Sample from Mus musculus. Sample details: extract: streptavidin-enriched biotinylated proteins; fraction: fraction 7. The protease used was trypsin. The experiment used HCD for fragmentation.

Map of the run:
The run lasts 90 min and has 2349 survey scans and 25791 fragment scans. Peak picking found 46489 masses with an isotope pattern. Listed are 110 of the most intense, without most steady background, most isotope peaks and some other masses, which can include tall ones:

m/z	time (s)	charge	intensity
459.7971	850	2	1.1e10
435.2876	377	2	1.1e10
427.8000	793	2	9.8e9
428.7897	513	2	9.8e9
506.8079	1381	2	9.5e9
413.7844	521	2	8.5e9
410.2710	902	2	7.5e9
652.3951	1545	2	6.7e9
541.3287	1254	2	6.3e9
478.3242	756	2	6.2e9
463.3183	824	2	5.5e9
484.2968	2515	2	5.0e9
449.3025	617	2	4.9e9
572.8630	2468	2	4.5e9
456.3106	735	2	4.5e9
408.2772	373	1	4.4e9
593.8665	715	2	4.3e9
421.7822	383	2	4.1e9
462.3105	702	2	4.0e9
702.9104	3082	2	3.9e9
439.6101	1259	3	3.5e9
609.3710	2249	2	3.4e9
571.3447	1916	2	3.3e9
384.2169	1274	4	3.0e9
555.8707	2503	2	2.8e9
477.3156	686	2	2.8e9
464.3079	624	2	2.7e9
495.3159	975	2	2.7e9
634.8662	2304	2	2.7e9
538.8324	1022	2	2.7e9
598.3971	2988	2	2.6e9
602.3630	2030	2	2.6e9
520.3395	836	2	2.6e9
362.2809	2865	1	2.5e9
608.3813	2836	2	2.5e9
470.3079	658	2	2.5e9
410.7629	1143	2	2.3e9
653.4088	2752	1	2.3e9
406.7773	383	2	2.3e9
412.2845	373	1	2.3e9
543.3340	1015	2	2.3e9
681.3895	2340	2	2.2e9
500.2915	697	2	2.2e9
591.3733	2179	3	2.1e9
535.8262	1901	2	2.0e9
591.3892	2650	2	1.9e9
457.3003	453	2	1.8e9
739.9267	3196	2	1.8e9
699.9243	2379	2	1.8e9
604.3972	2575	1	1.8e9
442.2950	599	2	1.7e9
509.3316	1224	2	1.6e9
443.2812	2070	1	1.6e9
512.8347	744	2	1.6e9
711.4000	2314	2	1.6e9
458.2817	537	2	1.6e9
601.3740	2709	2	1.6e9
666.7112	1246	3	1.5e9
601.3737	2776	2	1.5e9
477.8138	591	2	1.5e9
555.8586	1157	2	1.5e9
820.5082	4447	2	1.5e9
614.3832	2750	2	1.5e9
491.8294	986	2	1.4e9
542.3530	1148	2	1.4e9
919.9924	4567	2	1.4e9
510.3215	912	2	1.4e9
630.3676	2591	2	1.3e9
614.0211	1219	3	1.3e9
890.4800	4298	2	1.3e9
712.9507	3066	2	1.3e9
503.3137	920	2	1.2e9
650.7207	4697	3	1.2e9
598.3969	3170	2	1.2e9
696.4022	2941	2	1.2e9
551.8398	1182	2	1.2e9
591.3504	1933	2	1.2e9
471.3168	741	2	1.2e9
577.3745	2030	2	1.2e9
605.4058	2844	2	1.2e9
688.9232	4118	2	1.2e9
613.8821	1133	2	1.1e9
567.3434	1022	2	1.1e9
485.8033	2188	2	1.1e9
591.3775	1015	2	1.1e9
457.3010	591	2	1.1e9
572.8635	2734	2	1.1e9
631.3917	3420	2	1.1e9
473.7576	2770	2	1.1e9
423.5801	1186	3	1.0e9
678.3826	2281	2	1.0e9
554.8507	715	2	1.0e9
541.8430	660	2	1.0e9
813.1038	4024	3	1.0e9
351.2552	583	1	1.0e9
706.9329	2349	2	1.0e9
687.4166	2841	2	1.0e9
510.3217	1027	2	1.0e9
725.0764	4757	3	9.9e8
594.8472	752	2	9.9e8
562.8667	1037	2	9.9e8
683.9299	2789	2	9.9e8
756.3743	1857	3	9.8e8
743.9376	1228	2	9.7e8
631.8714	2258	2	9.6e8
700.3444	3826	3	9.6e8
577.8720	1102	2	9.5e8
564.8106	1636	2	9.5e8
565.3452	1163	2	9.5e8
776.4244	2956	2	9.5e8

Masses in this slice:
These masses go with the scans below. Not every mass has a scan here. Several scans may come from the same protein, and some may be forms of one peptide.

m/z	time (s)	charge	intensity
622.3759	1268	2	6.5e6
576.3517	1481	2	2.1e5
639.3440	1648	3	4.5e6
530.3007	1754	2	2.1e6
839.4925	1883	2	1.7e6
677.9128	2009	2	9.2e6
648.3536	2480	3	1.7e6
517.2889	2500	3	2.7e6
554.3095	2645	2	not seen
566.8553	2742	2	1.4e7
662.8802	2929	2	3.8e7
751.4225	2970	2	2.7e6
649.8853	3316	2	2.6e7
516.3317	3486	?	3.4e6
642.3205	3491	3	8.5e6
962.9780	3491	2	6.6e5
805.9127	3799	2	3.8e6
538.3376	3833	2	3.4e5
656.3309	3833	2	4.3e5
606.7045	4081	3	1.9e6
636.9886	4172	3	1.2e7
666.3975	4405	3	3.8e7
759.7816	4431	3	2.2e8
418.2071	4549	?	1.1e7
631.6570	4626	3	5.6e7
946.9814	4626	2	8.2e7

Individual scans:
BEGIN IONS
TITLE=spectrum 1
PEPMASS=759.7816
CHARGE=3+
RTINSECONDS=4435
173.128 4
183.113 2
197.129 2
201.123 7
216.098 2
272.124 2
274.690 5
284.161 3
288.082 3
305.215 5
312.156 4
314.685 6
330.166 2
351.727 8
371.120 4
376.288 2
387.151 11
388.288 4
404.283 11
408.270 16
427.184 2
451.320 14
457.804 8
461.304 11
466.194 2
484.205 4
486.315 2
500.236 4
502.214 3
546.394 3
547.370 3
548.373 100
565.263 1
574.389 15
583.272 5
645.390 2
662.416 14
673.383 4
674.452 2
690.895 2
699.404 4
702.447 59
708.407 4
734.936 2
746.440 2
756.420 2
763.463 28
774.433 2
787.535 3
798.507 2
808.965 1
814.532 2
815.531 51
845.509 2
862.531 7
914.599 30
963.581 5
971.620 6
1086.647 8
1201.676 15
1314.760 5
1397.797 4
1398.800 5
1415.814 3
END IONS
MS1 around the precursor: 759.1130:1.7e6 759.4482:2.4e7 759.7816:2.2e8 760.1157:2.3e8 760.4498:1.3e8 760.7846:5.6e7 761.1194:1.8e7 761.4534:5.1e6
Annotated peaks:
451.32	y1 +K[TMTpro]
548.37	y2 +P
274.69	y2++
662.42	y3 +N
763.46	y4 +T
862.53	y5 +V
963.58	y6 +T
404.28	b1 +[TMTpro]-V
461.30	b2 +G
574.39	b3 +I
702.45	b4 +Q
815.53	b5 +I
914.60	b6 +V
971.62	b7 +G
1086.65	b8 +D
1201.68	b9 +D
1314.76	b10 +L
1415.81	b11 +T
645.39	y3-NH3
746.44	y4-NH3
845.51	y5-NH3
798.51	b5-NH3
1397.80	b11-H2O
376.29	a1
546.39	a3
674.45	a4
787.54	a5
173.13	TV-CO internal
183.11	TV-H2O internal
201.12	TV internal
216.10	TN internal
272.12	VGD internal
288.08	GDD internal
312.16	DLT-H2O internal
330.17	DLT internal
387.15	VGDD internal
305.22	whole tag
1398.80	b11-H2O isotope
Top hit: [TMTpro]-VGIQIVGDDLTVTNPK[TMTpro] (prob. 0.99)

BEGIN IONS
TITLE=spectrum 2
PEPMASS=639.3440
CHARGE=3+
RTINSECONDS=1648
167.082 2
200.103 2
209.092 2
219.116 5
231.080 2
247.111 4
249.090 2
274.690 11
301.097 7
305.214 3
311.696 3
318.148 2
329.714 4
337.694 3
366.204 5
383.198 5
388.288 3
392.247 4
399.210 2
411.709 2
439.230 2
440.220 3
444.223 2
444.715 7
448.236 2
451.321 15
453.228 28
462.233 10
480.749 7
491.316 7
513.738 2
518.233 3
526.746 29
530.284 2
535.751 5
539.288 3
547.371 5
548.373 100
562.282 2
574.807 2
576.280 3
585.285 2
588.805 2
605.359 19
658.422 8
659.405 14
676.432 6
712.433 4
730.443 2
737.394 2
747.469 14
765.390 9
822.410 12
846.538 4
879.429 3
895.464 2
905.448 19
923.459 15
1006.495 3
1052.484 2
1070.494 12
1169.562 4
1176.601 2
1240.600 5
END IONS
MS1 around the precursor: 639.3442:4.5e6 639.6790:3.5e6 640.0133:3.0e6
Annotated peaks:
451.32	y1 +K[TMTpro]
548.37	y2 +P
274.69	y2++
676.43	y3 +Q
747.47	y4 +A
846.54	y5 +V
392.25	b1 +[TMTpro]-S
491.32	b2 +V
605.36	b3 +N
765.39	b4 +C[Carbamidomethyl]
822.41	b5 +G
923.46	b6 +T
1070.49	b7 +M[Oxidation]
1169.56	b8 +V
1240.60	b9 +A
658.42	y3-H2O
659.41	y3-NH3
730.44	y4-NH3
905.45	b6-H2O
1006.50	b7-CH4SO
1052.48	b7-H2O
1176.60	b9-CH4SO
737.39	a4
895.46	a6
200.10	AQ internal
219.12	M[Oxidation]V-CO internal
231.08	TM[Oxidation]-H2O internal
247.11	M[Oxidation]V internal
249.09	TM[Oxidation] internal
318.15	M[Oxidation]VA internal
305.21	whole tag
Top hit: [TMTpro]-SVNC[Carbamidomethyl]GTM[Oxidation]VAQPK[TMTpro] (prob. 0.99)

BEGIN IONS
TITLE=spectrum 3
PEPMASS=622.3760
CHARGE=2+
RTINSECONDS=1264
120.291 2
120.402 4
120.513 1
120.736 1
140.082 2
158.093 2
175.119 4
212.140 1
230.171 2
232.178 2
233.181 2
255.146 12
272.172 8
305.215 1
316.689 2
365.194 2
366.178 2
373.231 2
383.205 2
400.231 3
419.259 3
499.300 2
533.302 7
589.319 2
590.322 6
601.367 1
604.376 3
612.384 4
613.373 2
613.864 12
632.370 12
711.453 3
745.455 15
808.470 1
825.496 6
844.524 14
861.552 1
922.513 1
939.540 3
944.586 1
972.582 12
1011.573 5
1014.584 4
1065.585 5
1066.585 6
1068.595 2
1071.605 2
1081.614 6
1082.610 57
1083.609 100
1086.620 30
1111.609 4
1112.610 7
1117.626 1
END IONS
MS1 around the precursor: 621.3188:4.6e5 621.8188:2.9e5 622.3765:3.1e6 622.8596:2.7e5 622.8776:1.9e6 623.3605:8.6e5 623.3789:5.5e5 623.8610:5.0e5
Annotated peaks:
175.12	y1 +R
272.17	y2 +P
400.23	y3 +Q
499.30	y4 +V
612.38	y5 +L
711.45	y6 +V
825.50	y7 +N
419.26	b1 +[TMTpro]-N
533.30	b2 +N
632.37	b3 +V
745.46	b4 +L
844.52	b5 +V
972.58	b6 +Q
158.09	y1-NH3
255.15	y2-NH3
383.21	y3-NH3
808.47	y7-NH3
604.38	a3
944.59	a6
613.37	parent-H2O++
613.86	parent-NH3++
305.22	whole tag
Top hit: [TMTpro]-NNVLVQPR (prob. 0.99)

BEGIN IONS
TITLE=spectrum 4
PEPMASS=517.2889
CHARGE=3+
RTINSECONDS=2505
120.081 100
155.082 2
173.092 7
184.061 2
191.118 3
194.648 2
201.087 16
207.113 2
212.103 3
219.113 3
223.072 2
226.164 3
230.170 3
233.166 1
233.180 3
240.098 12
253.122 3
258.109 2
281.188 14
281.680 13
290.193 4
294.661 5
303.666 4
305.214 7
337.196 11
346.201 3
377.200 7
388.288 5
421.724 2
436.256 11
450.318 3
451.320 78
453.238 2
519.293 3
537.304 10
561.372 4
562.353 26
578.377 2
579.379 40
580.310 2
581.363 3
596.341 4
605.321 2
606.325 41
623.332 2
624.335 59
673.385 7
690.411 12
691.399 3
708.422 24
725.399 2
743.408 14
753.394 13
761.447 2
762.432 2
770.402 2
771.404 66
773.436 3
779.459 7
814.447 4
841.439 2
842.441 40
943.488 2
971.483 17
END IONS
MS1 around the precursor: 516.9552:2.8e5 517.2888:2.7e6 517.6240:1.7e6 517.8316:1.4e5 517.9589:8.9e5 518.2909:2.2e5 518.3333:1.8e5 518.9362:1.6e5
Annotated peaks:
451.32	y1 +K[TMTpro]
226.16	y1++
579.38	y2 +Q
290.19	y2++
708.42	y3 +E
779.46	y4 +A
436.26	b1 +[TMTpro]-M
537.30	b2 +T
624.34	b3 +S
771.40	b4 +F
842.44	b5 +A
971.48	b6 +E
561.37	y2-H2O
562.35	y2-NH3
281.68	y2-NH3++
690.41	y3-H2O
691.40	y3-NH3
346.20	y3-NH3++
761.45	y4-H2O
762.43	y4-NH3
519.29	b2-H2O
606.33	b3-H2O
753.39	b4-H2O
596.34	a3
743.41	a4
814.45	a5
943.49	a6
173.09	AE-CO internal
191.12	FA-CO internal
201.09	AE internal
219.11	FA internal
240.10	EQ-H2O internal
258.11	EQ internal
120.08	immonium F
305.21	whole tag
Top hit: [TMTpro]-MTSFAEQK[TMTpro] (prob. 0.99)

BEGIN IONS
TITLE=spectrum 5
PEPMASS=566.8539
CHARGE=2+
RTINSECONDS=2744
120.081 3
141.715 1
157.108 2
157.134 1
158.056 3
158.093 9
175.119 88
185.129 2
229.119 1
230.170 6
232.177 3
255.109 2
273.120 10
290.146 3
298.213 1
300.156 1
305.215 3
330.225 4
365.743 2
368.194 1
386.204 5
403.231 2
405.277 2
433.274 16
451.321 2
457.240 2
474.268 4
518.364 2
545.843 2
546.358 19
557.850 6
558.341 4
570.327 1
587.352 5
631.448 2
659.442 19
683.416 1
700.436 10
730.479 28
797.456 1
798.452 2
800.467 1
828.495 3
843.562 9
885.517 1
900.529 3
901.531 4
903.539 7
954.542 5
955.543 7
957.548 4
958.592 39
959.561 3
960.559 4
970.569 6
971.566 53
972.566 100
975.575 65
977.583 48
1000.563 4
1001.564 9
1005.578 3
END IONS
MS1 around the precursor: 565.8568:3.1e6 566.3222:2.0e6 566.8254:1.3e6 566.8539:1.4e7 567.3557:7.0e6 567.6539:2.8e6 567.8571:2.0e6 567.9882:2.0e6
Annotated peaks:
175.12	y1 +R
290.15	y2 +D
403.23	y3 +L
474.27	y4 +A
587.35	y5 +L
700.44	y6 +L
433.27	b1 +[TMTpro]-Q
546.36	b2 +L
659.44	b3 +L
730.48	b4 +A
843.56	b5 +L
958.59	b6 +D
157.11	y1-H2O
158.09	y1-NH3
273.12	y2-NH3
386.20	y3-NH3
457.24	y4-NH3
570.33	y5-NH3
683.42	y6-NH3
405.28	a1
518.36	a2
631.45	a3
557.85	parent-H2O++
558.34	parent-NH3++
157.13	LA-CO internal
185.13	LA internal
229.12	LD internal
298.21	LLA internal
300.16	ALD internal
305.22	whole tag
Top hit: [TMTpro]-QLLALDR (prob. 0.99)

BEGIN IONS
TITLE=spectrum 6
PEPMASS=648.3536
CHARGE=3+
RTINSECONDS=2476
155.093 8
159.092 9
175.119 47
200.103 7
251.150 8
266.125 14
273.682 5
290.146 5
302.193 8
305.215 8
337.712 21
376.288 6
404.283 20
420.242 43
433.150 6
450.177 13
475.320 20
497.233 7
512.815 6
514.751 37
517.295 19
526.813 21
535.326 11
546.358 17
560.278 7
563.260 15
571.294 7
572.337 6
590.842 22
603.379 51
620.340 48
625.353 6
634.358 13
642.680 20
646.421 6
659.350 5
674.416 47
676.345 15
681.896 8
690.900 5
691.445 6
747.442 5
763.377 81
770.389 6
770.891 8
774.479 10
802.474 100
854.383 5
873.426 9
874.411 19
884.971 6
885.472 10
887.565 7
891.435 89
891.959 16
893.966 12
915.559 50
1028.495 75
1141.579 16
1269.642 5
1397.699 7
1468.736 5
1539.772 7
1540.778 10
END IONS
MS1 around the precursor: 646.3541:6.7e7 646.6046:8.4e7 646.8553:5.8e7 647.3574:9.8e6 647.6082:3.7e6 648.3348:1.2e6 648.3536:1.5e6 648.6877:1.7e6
Annotated peaks:
175.12	y1 +R
290.15	y2 +D
450.18	y3 +C[Carbamidomethyl]
563.26	y4 +L
676.35	y5 +L
763.38	y6 +S
891.44	y7 +Q
1028.50	y8 +H
514.75	y8++
1141.58	y9 +I
571.29	y9++
1269.64	y10 +Q
1397.70	y12 +GA
1468.74	y13 +A
1539.77	y14 +A
770.39	y14++
404.28	b1 +[TMTpro]-V
475.32	b2 +A
546.36	b3 +A
603.38	b4 +G
674.42	b5 +A
802.47	b6 +Q
915.56	b7 +I
526.81	b8++ +H
590.84	b9++ +Q
634.36	b10++ +S
690.90	b11++ +L
747.44	b12++ +L
884.97	b14++ +C[Carbamidomethyl]D
433.15	y3-NH3
873.43	y7-H2O
874.41	y7-NH3
625.35	b10-H2O++
681.90	b11-H2O++
376.29	a1
646.42	a5
774.48	a6
887.57	a7
642.68	parent-NH3+++
200.10	AQ internal
251.15	IH internal
266.13	HQ internal
305.22	whole tag
770.89	y14++ isotope
885.47	b14++ isotope
1540.78	y14 isotope
Top hit: [TMTpro]-VAAGAQIHQSLLC[Carbamidomethyl]DR (prob. 0.99)

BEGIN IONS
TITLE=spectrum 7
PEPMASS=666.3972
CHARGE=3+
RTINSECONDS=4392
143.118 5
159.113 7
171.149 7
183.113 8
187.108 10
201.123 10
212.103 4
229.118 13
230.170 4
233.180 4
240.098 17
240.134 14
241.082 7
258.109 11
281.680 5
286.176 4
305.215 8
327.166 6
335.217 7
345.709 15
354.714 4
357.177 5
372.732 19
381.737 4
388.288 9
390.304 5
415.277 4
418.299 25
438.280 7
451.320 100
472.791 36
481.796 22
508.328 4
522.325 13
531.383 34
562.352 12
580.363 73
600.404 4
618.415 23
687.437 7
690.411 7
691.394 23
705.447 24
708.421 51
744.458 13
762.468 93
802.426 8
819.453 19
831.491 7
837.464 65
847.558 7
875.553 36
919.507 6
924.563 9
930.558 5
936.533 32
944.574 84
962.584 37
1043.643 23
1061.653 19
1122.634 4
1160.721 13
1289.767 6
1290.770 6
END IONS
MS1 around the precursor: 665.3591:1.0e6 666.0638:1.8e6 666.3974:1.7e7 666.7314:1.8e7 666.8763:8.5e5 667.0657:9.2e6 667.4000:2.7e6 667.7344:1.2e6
Annotated peaks:
451.32	y1 +K[TMTpro]
580.36	y2 +E
708.42	y3 +Q
354.71	y3++
837.46	y4 +E
936.53	y5 +V
1122.63	y7 +SV
418.30	b1 +[TMTpro]-L
531.38	b2 +I
618.42	b3 +S
705.45	b4 +S
762.47	b5 +G
875.55	b6 +I
962.58	b7 +S
1061.65	b8 +V
1160.72	b9 +V
1289.77	b10 +E
562.35	y2-H2O
281.68	y2-H2O++
690.41	y3-H2O
691.39	y3-NH3
345.71	y3-H2O++
819.45	y4-H2O
919.51	y5-NH3
600.40	b3-H2O
687.44	b4-H2O
744.46	b5-H2O
944.57	b7-H2O
1043.64	b8-H2O
390.30	a1
847.56	a6
159.11	SV-CO internal
183.11	IS-H2O internal
187.11	SV internal
201.12	IS internal
229.12	VE internal
240.10	EQ-H2O internal
258.11	EQ internal
286.18	SVV internal
357.18	VEQ internal
305.22	whole tag
1290.77	b10 isotope
Top hit: [TMTpro]-LISSGISVVEQEK[TMTpro] (prob. 0.99)

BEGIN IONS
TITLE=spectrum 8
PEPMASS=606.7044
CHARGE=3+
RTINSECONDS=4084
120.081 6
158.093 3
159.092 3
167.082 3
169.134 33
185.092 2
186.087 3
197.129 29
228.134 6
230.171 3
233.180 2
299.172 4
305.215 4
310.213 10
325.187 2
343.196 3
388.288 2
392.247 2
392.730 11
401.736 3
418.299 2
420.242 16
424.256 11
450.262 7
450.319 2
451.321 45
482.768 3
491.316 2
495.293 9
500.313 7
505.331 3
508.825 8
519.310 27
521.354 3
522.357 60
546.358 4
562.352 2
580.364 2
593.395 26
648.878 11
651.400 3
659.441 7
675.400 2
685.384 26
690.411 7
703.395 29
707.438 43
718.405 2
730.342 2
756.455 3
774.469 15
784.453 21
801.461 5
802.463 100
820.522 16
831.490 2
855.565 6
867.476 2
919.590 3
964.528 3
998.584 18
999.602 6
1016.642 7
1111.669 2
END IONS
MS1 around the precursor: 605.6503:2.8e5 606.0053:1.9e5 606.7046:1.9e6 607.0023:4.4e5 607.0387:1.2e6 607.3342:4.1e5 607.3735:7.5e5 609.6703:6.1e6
Annotated peaks:
451.32	y1 +K[TMTpro]
522.36	y2 +A
593.40	y3 +A
707.44	y4 +N
820.52	y5 +L
919.59	y6 +V
1016.64	y7 +P
508.83	y7++
420.24	b1 +[TMTpro]-D
519.31	b2 +V
703.40	b4 +PS
802.46	b5 +V
998.58	b7 +PV
1111.67	b8 +L
505.33	y2-NH3
690.41	y4-NH3
500.31	y7-NH3++
685.38	b4-H2O
784.45	b5-H2O
392.25	a1
491.32	a2
675.40	a4
774.47	a5
158.09	NA-CO internal
167.08	PS-H2O internal
169.13	VP-CO internal
185.09	PS internal
186.09	NA internal
197.13	VP internal
228.13	LN internal
299.17	LNA internal
310.21	PVL internal
424.26	PVLN internal
495.29	PVLNA internal
305.22	whole tag
Top hit: [TMTpro]-DVPSVPVLNAAK[TMTpro] (prob. 0.99)

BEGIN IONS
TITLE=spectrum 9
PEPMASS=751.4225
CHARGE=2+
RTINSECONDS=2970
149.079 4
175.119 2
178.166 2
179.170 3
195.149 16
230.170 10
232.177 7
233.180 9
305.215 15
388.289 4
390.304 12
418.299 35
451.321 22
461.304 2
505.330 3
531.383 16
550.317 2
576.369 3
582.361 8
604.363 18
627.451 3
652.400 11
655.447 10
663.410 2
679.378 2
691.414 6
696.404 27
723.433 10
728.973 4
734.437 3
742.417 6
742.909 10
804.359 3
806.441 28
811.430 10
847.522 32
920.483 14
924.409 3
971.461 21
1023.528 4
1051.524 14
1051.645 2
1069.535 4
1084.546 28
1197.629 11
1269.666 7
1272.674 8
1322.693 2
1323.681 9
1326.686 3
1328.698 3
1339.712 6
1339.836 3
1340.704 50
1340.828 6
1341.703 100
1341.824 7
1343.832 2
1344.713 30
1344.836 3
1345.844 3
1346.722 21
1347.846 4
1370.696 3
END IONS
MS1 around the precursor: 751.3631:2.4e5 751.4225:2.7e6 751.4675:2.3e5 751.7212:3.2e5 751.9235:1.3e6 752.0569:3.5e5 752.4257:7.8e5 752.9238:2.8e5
Annotated peaks:
451.32	y1 +K[TMTpro]
582.36	y2 +M
696.40	y3 +N
811.43	y4 +D
971.46	y5 +C[Carbamidomethyl]
1084.55	y6 +L
418.30	b1 +[TMTpro]-L
531.38	b2 +L
691.41	b3 +C[Carbamidomethyl]
806.44	b4 +D
920.48	b5 +N
1051.52	b6 +M
679.38	y3-NH3
390.30	a1
1023.53	a6
742.42	parent-H2O++
742.91	parent-NH3++
305.22	whole tag
Top hit: [TMTpro]-LLC[Carbamidomethyl]DNMK[TMTpro] (prob. 0.99)

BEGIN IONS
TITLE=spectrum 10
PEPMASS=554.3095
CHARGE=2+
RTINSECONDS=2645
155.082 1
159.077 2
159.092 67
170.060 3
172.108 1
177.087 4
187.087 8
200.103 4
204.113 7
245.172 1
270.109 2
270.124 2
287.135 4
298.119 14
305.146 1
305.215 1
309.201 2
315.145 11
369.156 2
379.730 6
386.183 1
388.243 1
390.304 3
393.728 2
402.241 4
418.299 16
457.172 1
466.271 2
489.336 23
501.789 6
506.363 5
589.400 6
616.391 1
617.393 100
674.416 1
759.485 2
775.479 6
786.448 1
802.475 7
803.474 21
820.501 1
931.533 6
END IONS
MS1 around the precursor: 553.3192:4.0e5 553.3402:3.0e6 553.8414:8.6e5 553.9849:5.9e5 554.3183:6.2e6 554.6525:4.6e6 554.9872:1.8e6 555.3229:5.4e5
Annotated peaks:
177.09	y2 +AS
305.15	y3 +Q
418.30	b1 +[TMTpro]-I
489.34	b2 +A
617.39	b3 +Q
803.47	b4 +W
931.53	b5 +Q
159.08	y2-H2O
287.14	y3-H2O
786.45	b4-NH3
390.30	a1
589.40	a3
775.48	a4
172.11	AQ-CO internal
200.10	AQ internal
315.15	QW internal
386.18	AQW internal
159.09	immonium W
305.22	whole tag
Top hit: [TMTpro]-IAQWQAS (prob. 0.98)

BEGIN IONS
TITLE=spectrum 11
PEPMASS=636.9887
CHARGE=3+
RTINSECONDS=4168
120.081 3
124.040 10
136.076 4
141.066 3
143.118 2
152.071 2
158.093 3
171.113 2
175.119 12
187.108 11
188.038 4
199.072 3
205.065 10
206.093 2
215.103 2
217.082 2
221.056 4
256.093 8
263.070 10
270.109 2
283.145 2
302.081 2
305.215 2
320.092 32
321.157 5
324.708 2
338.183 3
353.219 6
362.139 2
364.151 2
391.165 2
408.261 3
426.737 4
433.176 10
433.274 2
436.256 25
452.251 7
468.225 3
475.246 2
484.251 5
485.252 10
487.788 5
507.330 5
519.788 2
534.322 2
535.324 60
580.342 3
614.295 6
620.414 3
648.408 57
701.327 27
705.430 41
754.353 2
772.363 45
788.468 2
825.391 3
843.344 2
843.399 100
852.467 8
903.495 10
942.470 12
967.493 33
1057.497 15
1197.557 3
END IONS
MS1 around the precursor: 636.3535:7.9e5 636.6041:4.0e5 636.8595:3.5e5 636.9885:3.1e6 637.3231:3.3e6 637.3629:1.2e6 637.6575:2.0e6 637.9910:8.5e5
Annotated peaks:
175.12	y1 +R
338.18	y2 +Y
485.25	y3 +F
614.30	y4 +E
701.33	y5 +S
772.36	y6 +A
843.40	y7 +A
942.47	y8 +V
1057.50	y9 +D
436.26	b1 +[TMTpro]-M
535.32	b2 +V
648.41	b3 +I
705.43	b4 +G
852.47	b5 +M[Oxidation]
967.49	b6 +D
158.09	y1-NH3
321.16	y2-NH3
468.23	y3-NH3
754.35	y6-H2O
825.39	y7-H2O
1197.56	y11-CH4SO
788.47	b5-CH4SO
903.50	b6-CH4SO
408.26	a1
507.33	a2
620.41	a3
143.12	IG-CO internal
171.11	IG internal
187.11	DV-CO internal
199.07	SE-H2O internal
205.07	GM[Oxidation] internal
215.10	DV internal
217.08	SE internal
263.07	M[Oxidation]D internal
320.09	GM[Oxidation]D internal
362.14	M[Oxidation]DV internal
364.15	SEF internal
433.18	IGM[Oxidation]D internal
120.08	immonium F
136.08	immonium Y
305.22	whole tag
Top hit: [TMTpro]-MVIGM[Oxidation]DVAASEFYR (prob. 0.99)

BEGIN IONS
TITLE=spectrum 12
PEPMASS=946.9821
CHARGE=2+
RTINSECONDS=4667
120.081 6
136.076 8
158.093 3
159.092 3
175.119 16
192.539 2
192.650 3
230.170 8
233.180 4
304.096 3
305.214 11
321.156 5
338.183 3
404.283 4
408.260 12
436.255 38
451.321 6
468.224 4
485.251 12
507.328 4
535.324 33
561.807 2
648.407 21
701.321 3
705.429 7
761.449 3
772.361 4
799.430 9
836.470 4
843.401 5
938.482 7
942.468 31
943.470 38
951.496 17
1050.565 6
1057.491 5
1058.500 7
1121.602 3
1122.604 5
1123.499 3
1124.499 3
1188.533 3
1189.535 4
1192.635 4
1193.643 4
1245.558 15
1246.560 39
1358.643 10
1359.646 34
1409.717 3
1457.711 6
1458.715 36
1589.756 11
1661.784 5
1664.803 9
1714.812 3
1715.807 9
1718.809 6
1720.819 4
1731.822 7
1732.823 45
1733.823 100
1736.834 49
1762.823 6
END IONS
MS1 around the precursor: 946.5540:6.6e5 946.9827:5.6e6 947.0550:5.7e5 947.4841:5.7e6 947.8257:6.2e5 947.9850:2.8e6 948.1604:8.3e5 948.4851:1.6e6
Relative to scan 11, this peptide measures about 15.99 Da lighter. Recurring here: that scan's y1, y2, y3, y5, y6, y7, y8 and y9. Moved by the same mass: that scan's b5 to 836.47, b6 to 951.50.
Annotated peaks:
175.12	y1 +R
338.18	y2 +Y
485.25	y3 +F
701.32	y5 +SE
772.36	y6 +A
843.40	y7 +A
942.47	y8 +V
1057.49	y9 +D
1188.53	y10 +M
1245.56	y11 +G
1358.64	y12 +I
1457.71	y13 +V
436.26	b1 +[TMTpro]-M
535.32	b2 +V
648.41	b3 +I
705.43	b4 +G
836.47	b5 +M
951.50	b6 +D
1050.57	b7 +V
1121.60	b8 +A
1192.64	b9 +A
158.09	y1-NH3
321.16	y2-NH3
468.22	y3-NH3
408.26	a1
507.33	a2
304.10	GMD internal
120.08	immonium F
136.08	immonium Y
305.21	whole tag
1189.54	y10 isotope
1193.64	b9 isotope
Top hit: [TMTpro]-MVIGMDVAASEFYR (prob. 0.99)

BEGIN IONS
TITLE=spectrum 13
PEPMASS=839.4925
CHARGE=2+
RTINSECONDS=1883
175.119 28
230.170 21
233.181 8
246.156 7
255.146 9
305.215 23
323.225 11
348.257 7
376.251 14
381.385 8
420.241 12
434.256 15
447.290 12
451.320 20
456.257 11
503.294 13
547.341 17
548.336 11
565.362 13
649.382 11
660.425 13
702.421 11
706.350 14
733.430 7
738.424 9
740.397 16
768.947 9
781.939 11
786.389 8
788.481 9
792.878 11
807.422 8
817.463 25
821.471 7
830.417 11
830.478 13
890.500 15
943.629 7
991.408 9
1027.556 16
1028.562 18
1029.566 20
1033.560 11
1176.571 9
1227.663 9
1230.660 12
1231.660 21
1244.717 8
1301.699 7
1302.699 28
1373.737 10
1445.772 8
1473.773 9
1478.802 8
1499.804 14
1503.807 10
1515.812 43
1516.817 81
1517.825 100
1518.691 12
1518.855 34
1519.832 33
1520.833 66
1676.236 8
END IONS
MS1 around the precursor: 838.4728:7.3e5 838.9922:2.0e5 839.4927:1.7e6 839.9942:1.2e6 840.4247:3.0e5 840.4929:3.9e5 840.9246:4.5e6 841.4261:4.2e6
Annotated peaks:
451.32	y1 +K[TMTpro]
565.36	y2 +N
702.42	y3 +H
890.50	y5 +ST
1244.72	y8 +LLQ
434.26	b1 +[TMTpro]-E
547.34	b2 +L
660.43	b3 +L
788.48	b4 +Q
1227.66	b8
548.34	y2-NH3
305.22	whole tag
Top hit: [TMTpro]-ELLQSTHNK[TMTpro] (prob. 0.90)

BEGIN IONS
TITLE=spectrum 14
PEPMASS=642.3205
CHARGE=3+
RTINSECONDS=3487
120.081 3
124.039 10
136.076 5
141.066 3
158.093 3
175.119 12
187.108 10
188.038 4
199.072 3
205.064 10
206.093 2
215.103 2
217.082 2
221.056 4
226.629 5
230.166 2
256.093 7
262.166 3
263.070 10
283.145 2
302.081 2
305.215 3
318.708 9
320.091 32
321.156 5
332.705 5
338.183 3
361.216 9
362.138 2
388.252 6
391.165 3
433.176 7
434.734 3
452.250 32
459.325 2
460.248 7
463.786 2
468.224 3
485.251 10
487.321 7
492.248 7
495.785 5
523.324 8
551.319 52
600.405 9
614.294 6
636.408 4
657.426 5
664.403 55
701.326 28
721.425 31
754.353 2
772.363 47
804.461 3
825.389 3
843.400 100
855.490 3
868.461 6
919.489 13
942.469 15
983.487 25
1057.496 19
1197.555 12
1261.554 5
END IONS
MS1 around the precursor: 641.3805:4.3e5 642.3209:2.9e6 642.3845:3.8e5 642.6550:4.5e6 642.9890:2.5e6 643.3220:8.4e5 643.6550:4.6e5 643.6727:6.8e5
Compared with scan 11, the neutral mass is about 16.00 Da heavier. The peaks in common include that scan's y2, y3, y4, y5, y6, y7, y8 and y9. Shifted by that mass: that scan's b1 to 452.25, b2 to 551.32, b3 to 664.40, b4 to 721.43, b5 to 868.46.
Annotated peaks:
175.12	y1 +R
338.18	y2 +Y
485.25	y3 +F
614.29	y4 +E
701.33	y5 +S
772.36	y6 +A
843.40	y7 +A
942.47	y8 +V
1057.50	y9 +D
1261.55	y11 +GM[Oxidation]
452.25	b1 +[TMTpro]-M[Oxidation]
551.32	b2 +V
664.40	b3 +I
721.43	b4 +G
868.46	b5 +M[Oxidation]
983.49	b6 +D
158.09	y1-NH3
321.16	y2-NH3
468.22	y3-NH3
754.35	y6-H2O
825.39	y7-H2O
1197.56	y11-CH4SO
487.32	b2-CH4SO
600.41	b3-CH4SO
657.43	b4-CH4SO
804.46	b5-CH4SO
919.49	b6-CH4SO
523.32	a2
636.41	a3
187.11	DV-CO internal
199.07	SE-H2O internal
205.06	GM[Oxidation] internal
215.10	DV internal
217.08	SE internal
263.07	M[Oxidation]D internal
320.09	GM[Oxidation]D internal
362.14	M[Oxidation]DV internal
433.18	IGM[Oxidation]D internal
120.08	immonium F
136.08	immonium Y
305.22	whole tag
Top hit: [TMTpro]-M[Oxidation]VIGM[Oxidation]DVAASEFYR (prob. 0.99)

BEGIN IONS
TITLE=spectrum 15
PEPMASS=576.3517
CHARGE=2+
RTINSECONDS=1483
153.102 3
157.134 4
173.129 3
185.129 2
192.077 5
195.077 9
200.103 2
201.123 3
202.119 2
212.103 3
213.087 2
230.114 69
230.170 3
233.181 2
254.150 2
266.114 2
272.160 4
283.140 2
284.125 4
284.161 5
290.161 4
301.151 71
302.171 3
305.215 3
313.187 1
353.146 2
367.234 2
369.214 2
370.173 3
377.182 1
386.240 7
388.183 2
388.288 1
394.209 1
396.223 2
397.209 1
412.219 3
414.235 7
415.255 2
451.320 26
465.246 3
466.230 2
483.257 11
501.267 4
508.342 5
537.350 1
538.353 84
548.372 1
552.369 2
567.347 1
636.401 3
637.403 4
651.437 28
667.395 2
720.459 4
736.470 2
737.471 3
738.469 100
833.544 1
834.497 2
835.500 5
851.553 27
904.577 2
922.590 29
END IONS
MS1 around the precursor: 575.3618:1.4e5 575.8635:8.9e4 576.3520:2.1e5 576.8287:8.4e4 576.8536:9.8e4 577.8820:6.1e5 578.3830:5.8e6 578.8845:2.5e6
Annotated peaks:
451.32	y1 +K[TMTpro]
538.35	y2 +S
651.44	y3 +I
738.47	y4 +S
851.55	y5 +I
922.59	y6 +A
230.11	b2 +TQ
301.15	b3 +A
414.24	b4 +I
501.27	b5 +S
720.46	y4-H2O
833.54	y5-H2O
904.58	y6-H2O
212.10	b2-H2O
213.09	b2-NH3
283.14	b3-H2O
284.13	b3-NH3
396.22	b4-H2O
397.21	b4-NH3
483.26	b5-H2O
202.12	a2
386.24	a4
567.35	parent-H2O++
157.13	AI-CO internal
173.13	IS-CO internal
185.13	AI internal
200.10	QA internal
201.12	IS internal
254.15	AIS-H2O internal
272.16	AIS internal
313.19	QAI internal
305.22	whole tag
Top hit: TQAISISK[TMTpro] (prob. 0.99)

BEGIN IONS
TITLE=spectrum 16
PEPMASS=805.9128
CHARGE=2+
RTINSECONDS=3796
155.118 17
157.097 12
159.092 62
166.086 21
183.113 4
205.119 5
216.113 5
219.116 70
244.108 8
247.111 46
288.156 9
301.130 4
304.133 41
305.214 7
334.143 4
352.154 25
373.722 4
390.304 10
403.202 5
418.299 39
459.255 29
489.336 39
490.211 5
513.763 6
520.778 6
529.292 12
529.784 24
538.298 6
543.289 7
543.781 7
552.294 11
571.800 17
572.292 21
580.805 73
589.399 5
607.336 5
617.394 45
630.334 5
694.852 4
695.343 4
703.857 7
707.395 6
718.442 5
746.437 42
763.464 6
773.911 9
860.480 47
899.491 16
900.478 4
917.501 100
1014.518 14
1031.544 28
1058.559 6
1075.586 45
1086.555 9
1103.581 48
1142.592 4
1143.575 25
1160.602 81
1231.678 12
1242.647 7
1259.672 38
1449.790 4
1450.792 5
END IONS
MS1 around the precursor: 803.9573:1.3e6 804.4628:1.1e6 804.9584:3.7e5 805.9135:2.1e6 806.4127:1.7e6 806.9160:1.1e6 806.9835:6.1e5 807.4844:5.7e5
Annotated peaks:
205.12	y2 +VS
352.15	y3 +M[Oxidation]
418.30	b1 +[TMTpro]-L
489.34	b2 +A
617.39	b3 +Q
746.44	b4 +E
860.48	b5 +N
917.50	b6 +G
1103.58	b7 +W
1160.60	b8 +G
1259.67	b9 +V
288.16	y3-CH4SO
334.14	y3-H2O
899.49	b6-H2O
900.48	b6-NH3
1086.56	b7-NH3
1142.59	b8-H2O
1143.58	b8-NH3
1242.65	b9-NH3
390.30	a1
589.40	a3
718.44	a4
1075.59	a7
1231.68	a9
773.91	parent-CH4SO++
157.10	GV internal
216.11	GW-CO internal
219.12	VM[Oxidation]-CO internal
244.11	GW internal
247.11	VM[Oxidation] internal
301.13	GWG internal
304.13	GVM[Oxidation] internal
403.20	GVM[Oxidation]V internal
490.21	WGVM[Oxidation] internal
159.09	immonium W
305.21	whole tag
Top hit: [TMTpro]-LAQENGWGVM[Oxidation]VS (prob. 0.99)

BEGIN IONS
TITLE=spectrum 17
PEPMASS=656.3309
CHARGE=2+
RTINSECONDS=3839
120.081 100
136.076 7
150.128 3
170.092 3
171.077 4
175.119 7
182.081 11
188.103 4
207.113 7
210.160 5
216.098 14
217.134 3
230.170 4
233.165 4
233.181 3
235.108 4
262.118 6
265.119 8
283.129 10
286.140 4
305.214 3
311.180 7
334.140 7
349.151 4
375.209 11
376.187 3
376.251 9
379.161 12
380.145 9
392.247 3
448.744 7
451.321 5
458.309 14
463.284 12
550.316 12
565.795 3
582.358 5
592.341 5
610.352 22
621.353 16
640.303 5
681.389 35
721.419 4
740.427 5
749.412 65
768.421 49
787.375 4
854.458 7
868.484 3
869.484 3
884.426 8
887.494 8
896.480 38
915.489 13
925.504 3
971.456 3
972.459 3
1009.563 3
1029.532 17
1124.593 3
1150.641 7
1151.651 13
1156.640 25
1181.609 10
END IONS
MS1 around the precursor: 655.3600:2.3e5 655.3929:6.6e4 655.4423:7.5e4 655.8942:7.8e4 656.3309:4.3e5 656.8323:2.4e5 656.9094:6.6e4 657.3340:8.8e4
Annotated peaks:
182.08	y1 +Y
283.13	y2 +T
376.25	b1 +[TMTpro]-A
463.28	b2 +S
610.35	b3 +F
681.39	b4 +A
768.42	b5 +S
915.49	b6 +F
1029.53	b7 +N
265.12	y2-H2O
379.16	y3-H2O
380.15	y3-NH3
592.34	b3-H2O
582.36	a3
740.43	a5
887.49	a6
188.10	NT-CO internal
207.11	SF-CO internal
216.10	NT internal
235.11	SF internal
262.12	FN internal
349.15	SFN internal
120.08	immonium F
136.08	immonium Y
305.21	whole tag
Top hit: [TMTpro]-ASFASFNTY (prob. 0.99)

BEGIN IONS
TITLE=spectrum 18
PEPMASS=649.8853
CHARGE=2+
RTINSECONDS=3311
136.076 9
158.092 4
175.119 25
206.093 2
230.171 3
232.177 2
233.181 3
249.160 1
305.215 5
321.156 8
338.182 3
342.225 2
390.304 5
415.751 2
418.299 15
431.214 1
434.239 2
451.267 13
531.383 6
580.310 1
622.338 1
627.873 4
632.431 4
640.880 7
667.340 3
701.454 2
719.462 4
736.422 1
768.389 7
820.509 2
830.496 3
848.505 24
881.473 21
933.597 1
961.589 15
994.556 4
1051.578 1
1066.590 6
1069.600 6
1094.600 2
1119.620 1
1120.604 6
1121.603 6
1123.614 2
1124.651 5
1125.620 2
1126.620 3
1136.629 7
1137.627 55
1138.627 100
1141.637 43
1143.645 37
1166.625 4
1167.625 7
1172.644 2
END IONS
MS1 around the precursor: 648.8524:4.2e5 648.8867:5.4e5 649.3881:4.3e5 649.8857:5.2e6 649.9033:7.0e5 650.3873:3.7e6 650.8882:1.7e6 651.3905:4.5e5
Annotated peaks:
175.12	y1 +R
338.18	y2 +Y
451.27	y3 +L
580.31	y4 +E
667.34	y5 +S
768.39	y6 +T
881.47	y7 +I
418.30	b1 +[TMTpro]-I
531.38	b2 +I
632.43	b3 +T
719.46	b4 +S
848.51	b5 +E
961.59	b6 +L
1124.65	b7 +Y
158.09	y1-NH3
321.16	y2-NH3
434.24	y3-NH3
701.45	b4-H2O
830.50	b5-H2O
390.30	a1
820.51	a5
933.60	a6
640.88	parent-H2O++
431.21	ITSE internal
136.08	immonium Y
305.22	whole tag
Top hit: [TMTpro]-IITSELYR (prob. 0.99)

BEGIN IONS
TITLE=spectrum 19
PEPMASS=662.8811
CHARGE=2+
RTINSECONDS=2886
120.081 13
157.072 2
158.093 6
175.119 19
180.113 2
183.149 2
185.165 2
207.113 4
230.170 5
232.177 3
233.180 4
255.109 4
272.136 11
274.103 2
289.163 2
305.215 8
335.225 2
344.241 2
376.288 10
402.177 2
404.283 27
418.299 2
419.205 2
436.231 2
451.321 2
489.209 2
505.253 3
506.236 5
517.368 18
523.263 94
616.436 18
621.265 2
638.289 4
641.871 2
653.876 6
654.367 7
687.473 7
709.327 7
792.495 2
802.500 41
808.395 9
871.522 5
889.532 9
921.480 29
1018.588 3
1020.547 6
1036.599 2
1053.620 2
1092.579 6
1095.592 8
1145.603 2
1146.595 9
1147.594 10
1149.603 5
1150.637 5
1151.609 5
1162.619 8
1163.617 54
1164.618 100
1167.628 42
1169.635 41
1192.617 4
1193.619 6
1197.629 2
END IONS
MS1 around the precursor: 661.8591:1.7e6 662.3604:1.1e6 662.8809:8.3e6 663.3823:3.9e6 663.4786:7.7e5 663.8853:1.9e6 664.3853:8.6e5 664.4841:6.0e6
Annotated peaks:
175.12	y1 +R
289.16	y2 +N
436.23	y3 +F
523.26	y4 +S
638.29	y5 +D
709.33	y6 +A
808.40	y7 +V
921.48	y8 +L
404.28	b1 +[TMTpro]-V
517.37	b2 +L
616.44	b3 +V
687.47	b4 +A
802.50	b5 +D
889.53	b6 +S
1036.60	b7 +F
1150.64	b8 +N
158.09	y1-NH3
272.14	y2-NH3
419.21	y3-NH3
505.25	y4-H2O
506.24	y4-NH3
621.27	y5-NH3
871.52	b6-H2O
1018.59	b7-H2O
376.29	a1
653.88	parent-H2O++
654.37	parent-NH3++
274.10	ADS internal
120.08	immonium F
305.22	whole tag
Top hit: [TMTpro]-VLVADSFNR (prob. 0.99)

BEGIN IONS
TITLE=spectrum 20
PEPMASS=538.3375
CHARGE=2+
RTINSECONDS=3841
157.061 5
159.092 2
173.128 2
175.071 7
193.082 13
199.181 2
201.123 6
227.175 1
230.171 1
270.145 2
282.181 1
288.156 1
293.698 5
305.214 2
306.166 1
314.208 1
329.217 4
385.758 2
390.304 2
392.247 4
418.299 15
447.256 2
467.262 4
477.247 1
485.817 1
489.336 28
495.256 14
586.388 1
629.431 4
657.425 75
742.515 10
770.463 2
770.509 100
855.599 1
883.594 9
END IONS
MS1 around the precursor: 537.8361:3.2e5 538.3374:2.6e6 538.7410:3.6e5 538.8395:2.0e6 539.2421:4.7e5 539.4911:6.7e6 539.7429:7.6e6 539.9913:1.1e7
Annotated peaks:
193.08	y2 +SS
306.17	y3 +I
418.30	b1 +[TMTpro]-I
489.34	b2 +A
586.39	b3 +P
657.43	b4 +A
770.51	b5 +L
883.59	b6 +I
175.07	y2-H2O
288.16	y3-H2O
390.30	a1
629.43	a4
742.52	a5
855.60	a6
173.13	IS-CO internal
199.18	LI-CO internal
201.12	IS internal
227.18	LI internal
282.18	PAL internal
314.21	LIS internal
305.21	whole tag
Top hit: [TMTpro]-IAPALISS (prob. 0.99)

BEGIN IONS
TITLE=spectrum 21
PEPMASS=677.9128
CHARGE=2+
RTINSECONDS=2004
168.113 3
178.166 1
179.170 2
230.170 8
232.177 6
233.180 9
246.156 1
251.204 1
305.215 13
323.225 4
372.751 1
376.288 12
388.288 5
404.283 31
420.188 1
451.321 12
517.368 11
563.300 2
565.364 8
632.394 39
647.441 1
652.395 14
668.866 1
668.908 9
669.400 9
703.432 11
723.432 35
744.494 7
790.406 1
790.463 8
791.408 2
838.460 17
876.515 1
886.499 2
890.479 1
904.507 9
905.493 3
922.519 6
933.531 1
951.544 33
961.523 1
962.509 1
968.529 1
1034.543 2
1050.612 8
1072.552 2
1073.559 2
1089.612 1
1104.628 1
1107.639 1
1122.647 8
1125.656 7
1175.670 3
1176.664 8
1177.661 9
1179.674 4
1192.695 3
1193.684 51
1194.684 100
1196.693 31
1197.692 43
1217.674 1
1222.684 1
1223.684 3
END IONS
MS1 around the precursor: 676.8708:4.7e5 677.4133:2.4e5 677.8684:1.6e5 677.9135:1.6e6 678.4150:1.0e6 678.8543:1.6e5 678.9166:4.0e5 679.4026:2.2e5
Annotated peaks:
451.32	y1 +K[TMTpro]
565.36	y2 +N
652.40	y3 +S
723.43	y4 +A
838.46	y5 +D
951.54	y6 +L
404.28	b1 +[TMTpro]-V
517.37	b2 +L
632.39	b3 +D
703.43	b4 +A
790.46	b5 +S
904.51	b6 +N
933.53	y6-H2O
886.50	b6-H2O
376.29	a1
876.52	a6
668.91	parent-H2O++
669.40	parent-NH3++
305.22	whole tag
Top hit: [TMTpro]-VLDASNK[TMTpro] (prob. 0.99)

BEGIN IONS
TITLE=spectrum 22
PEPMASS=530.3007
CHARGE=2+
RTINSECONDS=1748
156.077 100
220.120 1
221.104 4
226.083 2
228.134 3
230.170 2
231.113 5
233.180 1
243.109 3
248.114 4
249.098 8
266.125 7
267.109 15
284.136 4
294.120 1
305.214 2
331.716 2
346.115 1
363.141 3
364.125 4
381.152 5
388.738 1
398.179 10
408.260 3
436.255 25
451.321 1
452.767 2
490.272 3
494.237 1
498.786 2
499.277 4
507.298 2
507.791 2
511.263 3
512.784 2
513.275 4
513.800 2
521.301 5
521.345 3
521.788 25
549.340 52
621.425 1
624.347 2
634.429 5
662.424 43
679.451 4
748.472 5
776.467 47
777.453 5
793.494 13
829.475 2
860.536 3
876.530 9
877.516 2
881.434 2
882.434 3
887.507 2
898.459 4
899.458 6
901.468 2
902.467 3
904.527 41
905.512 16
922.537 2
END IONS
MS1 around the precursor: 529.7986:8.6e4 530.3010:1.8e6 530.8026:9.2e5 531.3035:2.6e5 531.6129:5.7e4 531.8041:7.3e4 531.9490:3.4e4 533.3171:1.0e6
Annotated peaks:
156.08	y1 +H
284.14	y3 +GA
398.18	y4 +N
511.26	y5 +L
624.35	y6 +I
436.26	b1 +[TMTpro]-M
549.34	b2 +I
662.42	b3 +L
776.47	b4 +N
904.53	b6 +GA
266.13	y3-H2O
381.15	y4-NH3
494.24	y5-NH3
887.51	b6-NH3
408.26	a1
521.35	a2
634.43	a3
748.47	a4
876.53	a6
521.30	parent-H2O++
521.79	parent-NH3++
228.13	LN internal
243.11	NGA internal
305.21	whole tag
Top hit: [TMTpro]-MILNGAH (prob. 0.70); another sequence or form (prob. 0.30)

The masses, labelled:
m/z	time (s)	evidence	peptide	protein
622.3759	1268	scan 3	[TMTpro]-NNVLVQPR	Sgsm1
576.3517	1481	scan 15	TQAISISK[TMTpro]	Hip1r
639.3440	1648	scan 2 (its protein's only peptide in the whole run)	[TMTpro]-SVNC[Carbamidomethyl]GTM[Oxidation]VAQPK[TMTpro]	Septin7 (rests on one peptide)
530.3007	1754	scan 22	[TMTpro]-MILNGAH (uncertain)	-
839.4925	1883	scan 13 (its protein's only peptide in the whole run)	[TMTpro]-ELLQSTHNK[TMTpro]	Dap3 (rests on one peptide)
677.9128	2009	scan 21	[TMTpro]-VLDASNK[TMTpro]	Arhgef9
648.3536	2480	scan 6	[TMTpro]-VAAGAQIHQSLLC[Carbamidomethyl]DR	Eif2b5
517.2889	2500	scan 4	[TMTpro]-MTSFAEQK[TMTpro]	Camsap2
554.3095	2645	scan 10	[TMTpro]-IAQWQAS	Arhgef9
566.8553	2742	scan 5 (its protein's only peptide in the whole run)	[TMTpro]-QLLALDR	Dusp26 (rests on one peptide)
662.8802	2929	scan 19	[TMTpro]-VLVADSFNR	Eif2b5
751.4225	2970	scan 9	[TMTpro]-LLC[Carbamidomethyl]DNMK[TMTpro]	Sgsm1
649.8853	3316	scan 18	[TMTpro]-IITSELYR	Eif2b5
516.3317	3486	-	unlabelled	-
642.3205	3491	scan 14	[TMTpro]-M[Oxidation]VIGM[Oxidation]DVAASEFYR	Eno2
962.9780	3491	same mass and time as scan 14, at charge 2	[TMTpro]-M[Oxidation]VIGM[Oxidation]DVAASEFYR	Eno2
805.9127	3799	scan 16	[TMTpro]-LAQENGWGVM[Oxidation]VS	Eno2
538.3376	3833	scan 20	[TMTpro]-IAPALISS	Eno2
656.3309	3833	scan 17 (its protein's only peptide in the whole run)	[TMTpro]-ASFASFNTY	Cul7 (rests on one peptide)
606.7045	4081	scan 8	[TMTpro]-DVPSVPVLNAAK[TMTpro]	Camsap2
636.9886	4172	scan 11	[TMTpro]-MVIGM[Oxidation]DVAASEFYR	Eno2
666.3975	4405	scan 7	[TMTpro]-LISSGISVVEQEK[TMTpro]	Eno2
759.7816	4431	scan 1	[TMTpro]-VGIQIVGDDLTVTNPK[TMTpro]	Eno2
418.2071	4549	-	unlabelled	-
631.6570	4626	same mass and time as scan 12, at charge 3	[TMTpro]-MVIGMDVAASEFYR	Eno2
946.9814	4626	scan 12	[TMTpro]-MVIGMDVAASEFYR	Eno2

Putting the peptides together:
- Scans 1, 7, 11, 12, 14, 16 and 20: 5 peptides of Gamma-enolase (Eno2, P17183). These scans cover residues 73-89, 240-253, 311-326 and 359-370 of its 434 residues.
- Scans 3 and 9: 2 peptides of Small G protein signaling modulator 1 (Sgsm1, Q8BPQ7). These scans cover residues 261-268 and 482-488 of its 1093 residues.
- Scans 4 and 8: 2 peptides of Calmodulin-regulated spectrin-associated protein 2 (Camsap2, Q8C1B1). These scans cover residues 346-357 and 671-678 of its 1461 residues.
- Scans 6, 18 and 19: 3 peptides of Translation initiation factor eIF2B subunit epsilon (Eif2b5, Q8CHW4). These scans cover residues 42-50, 118-125 and 398-412 of its 717 residues.
- Scans 10 and 21: 2 peptides of Rho guanine nucleotide exchange factor 9 (Arhgef9, Q3UTH8). These scans cover residues 37-43 and 297-303 of its 516 residues.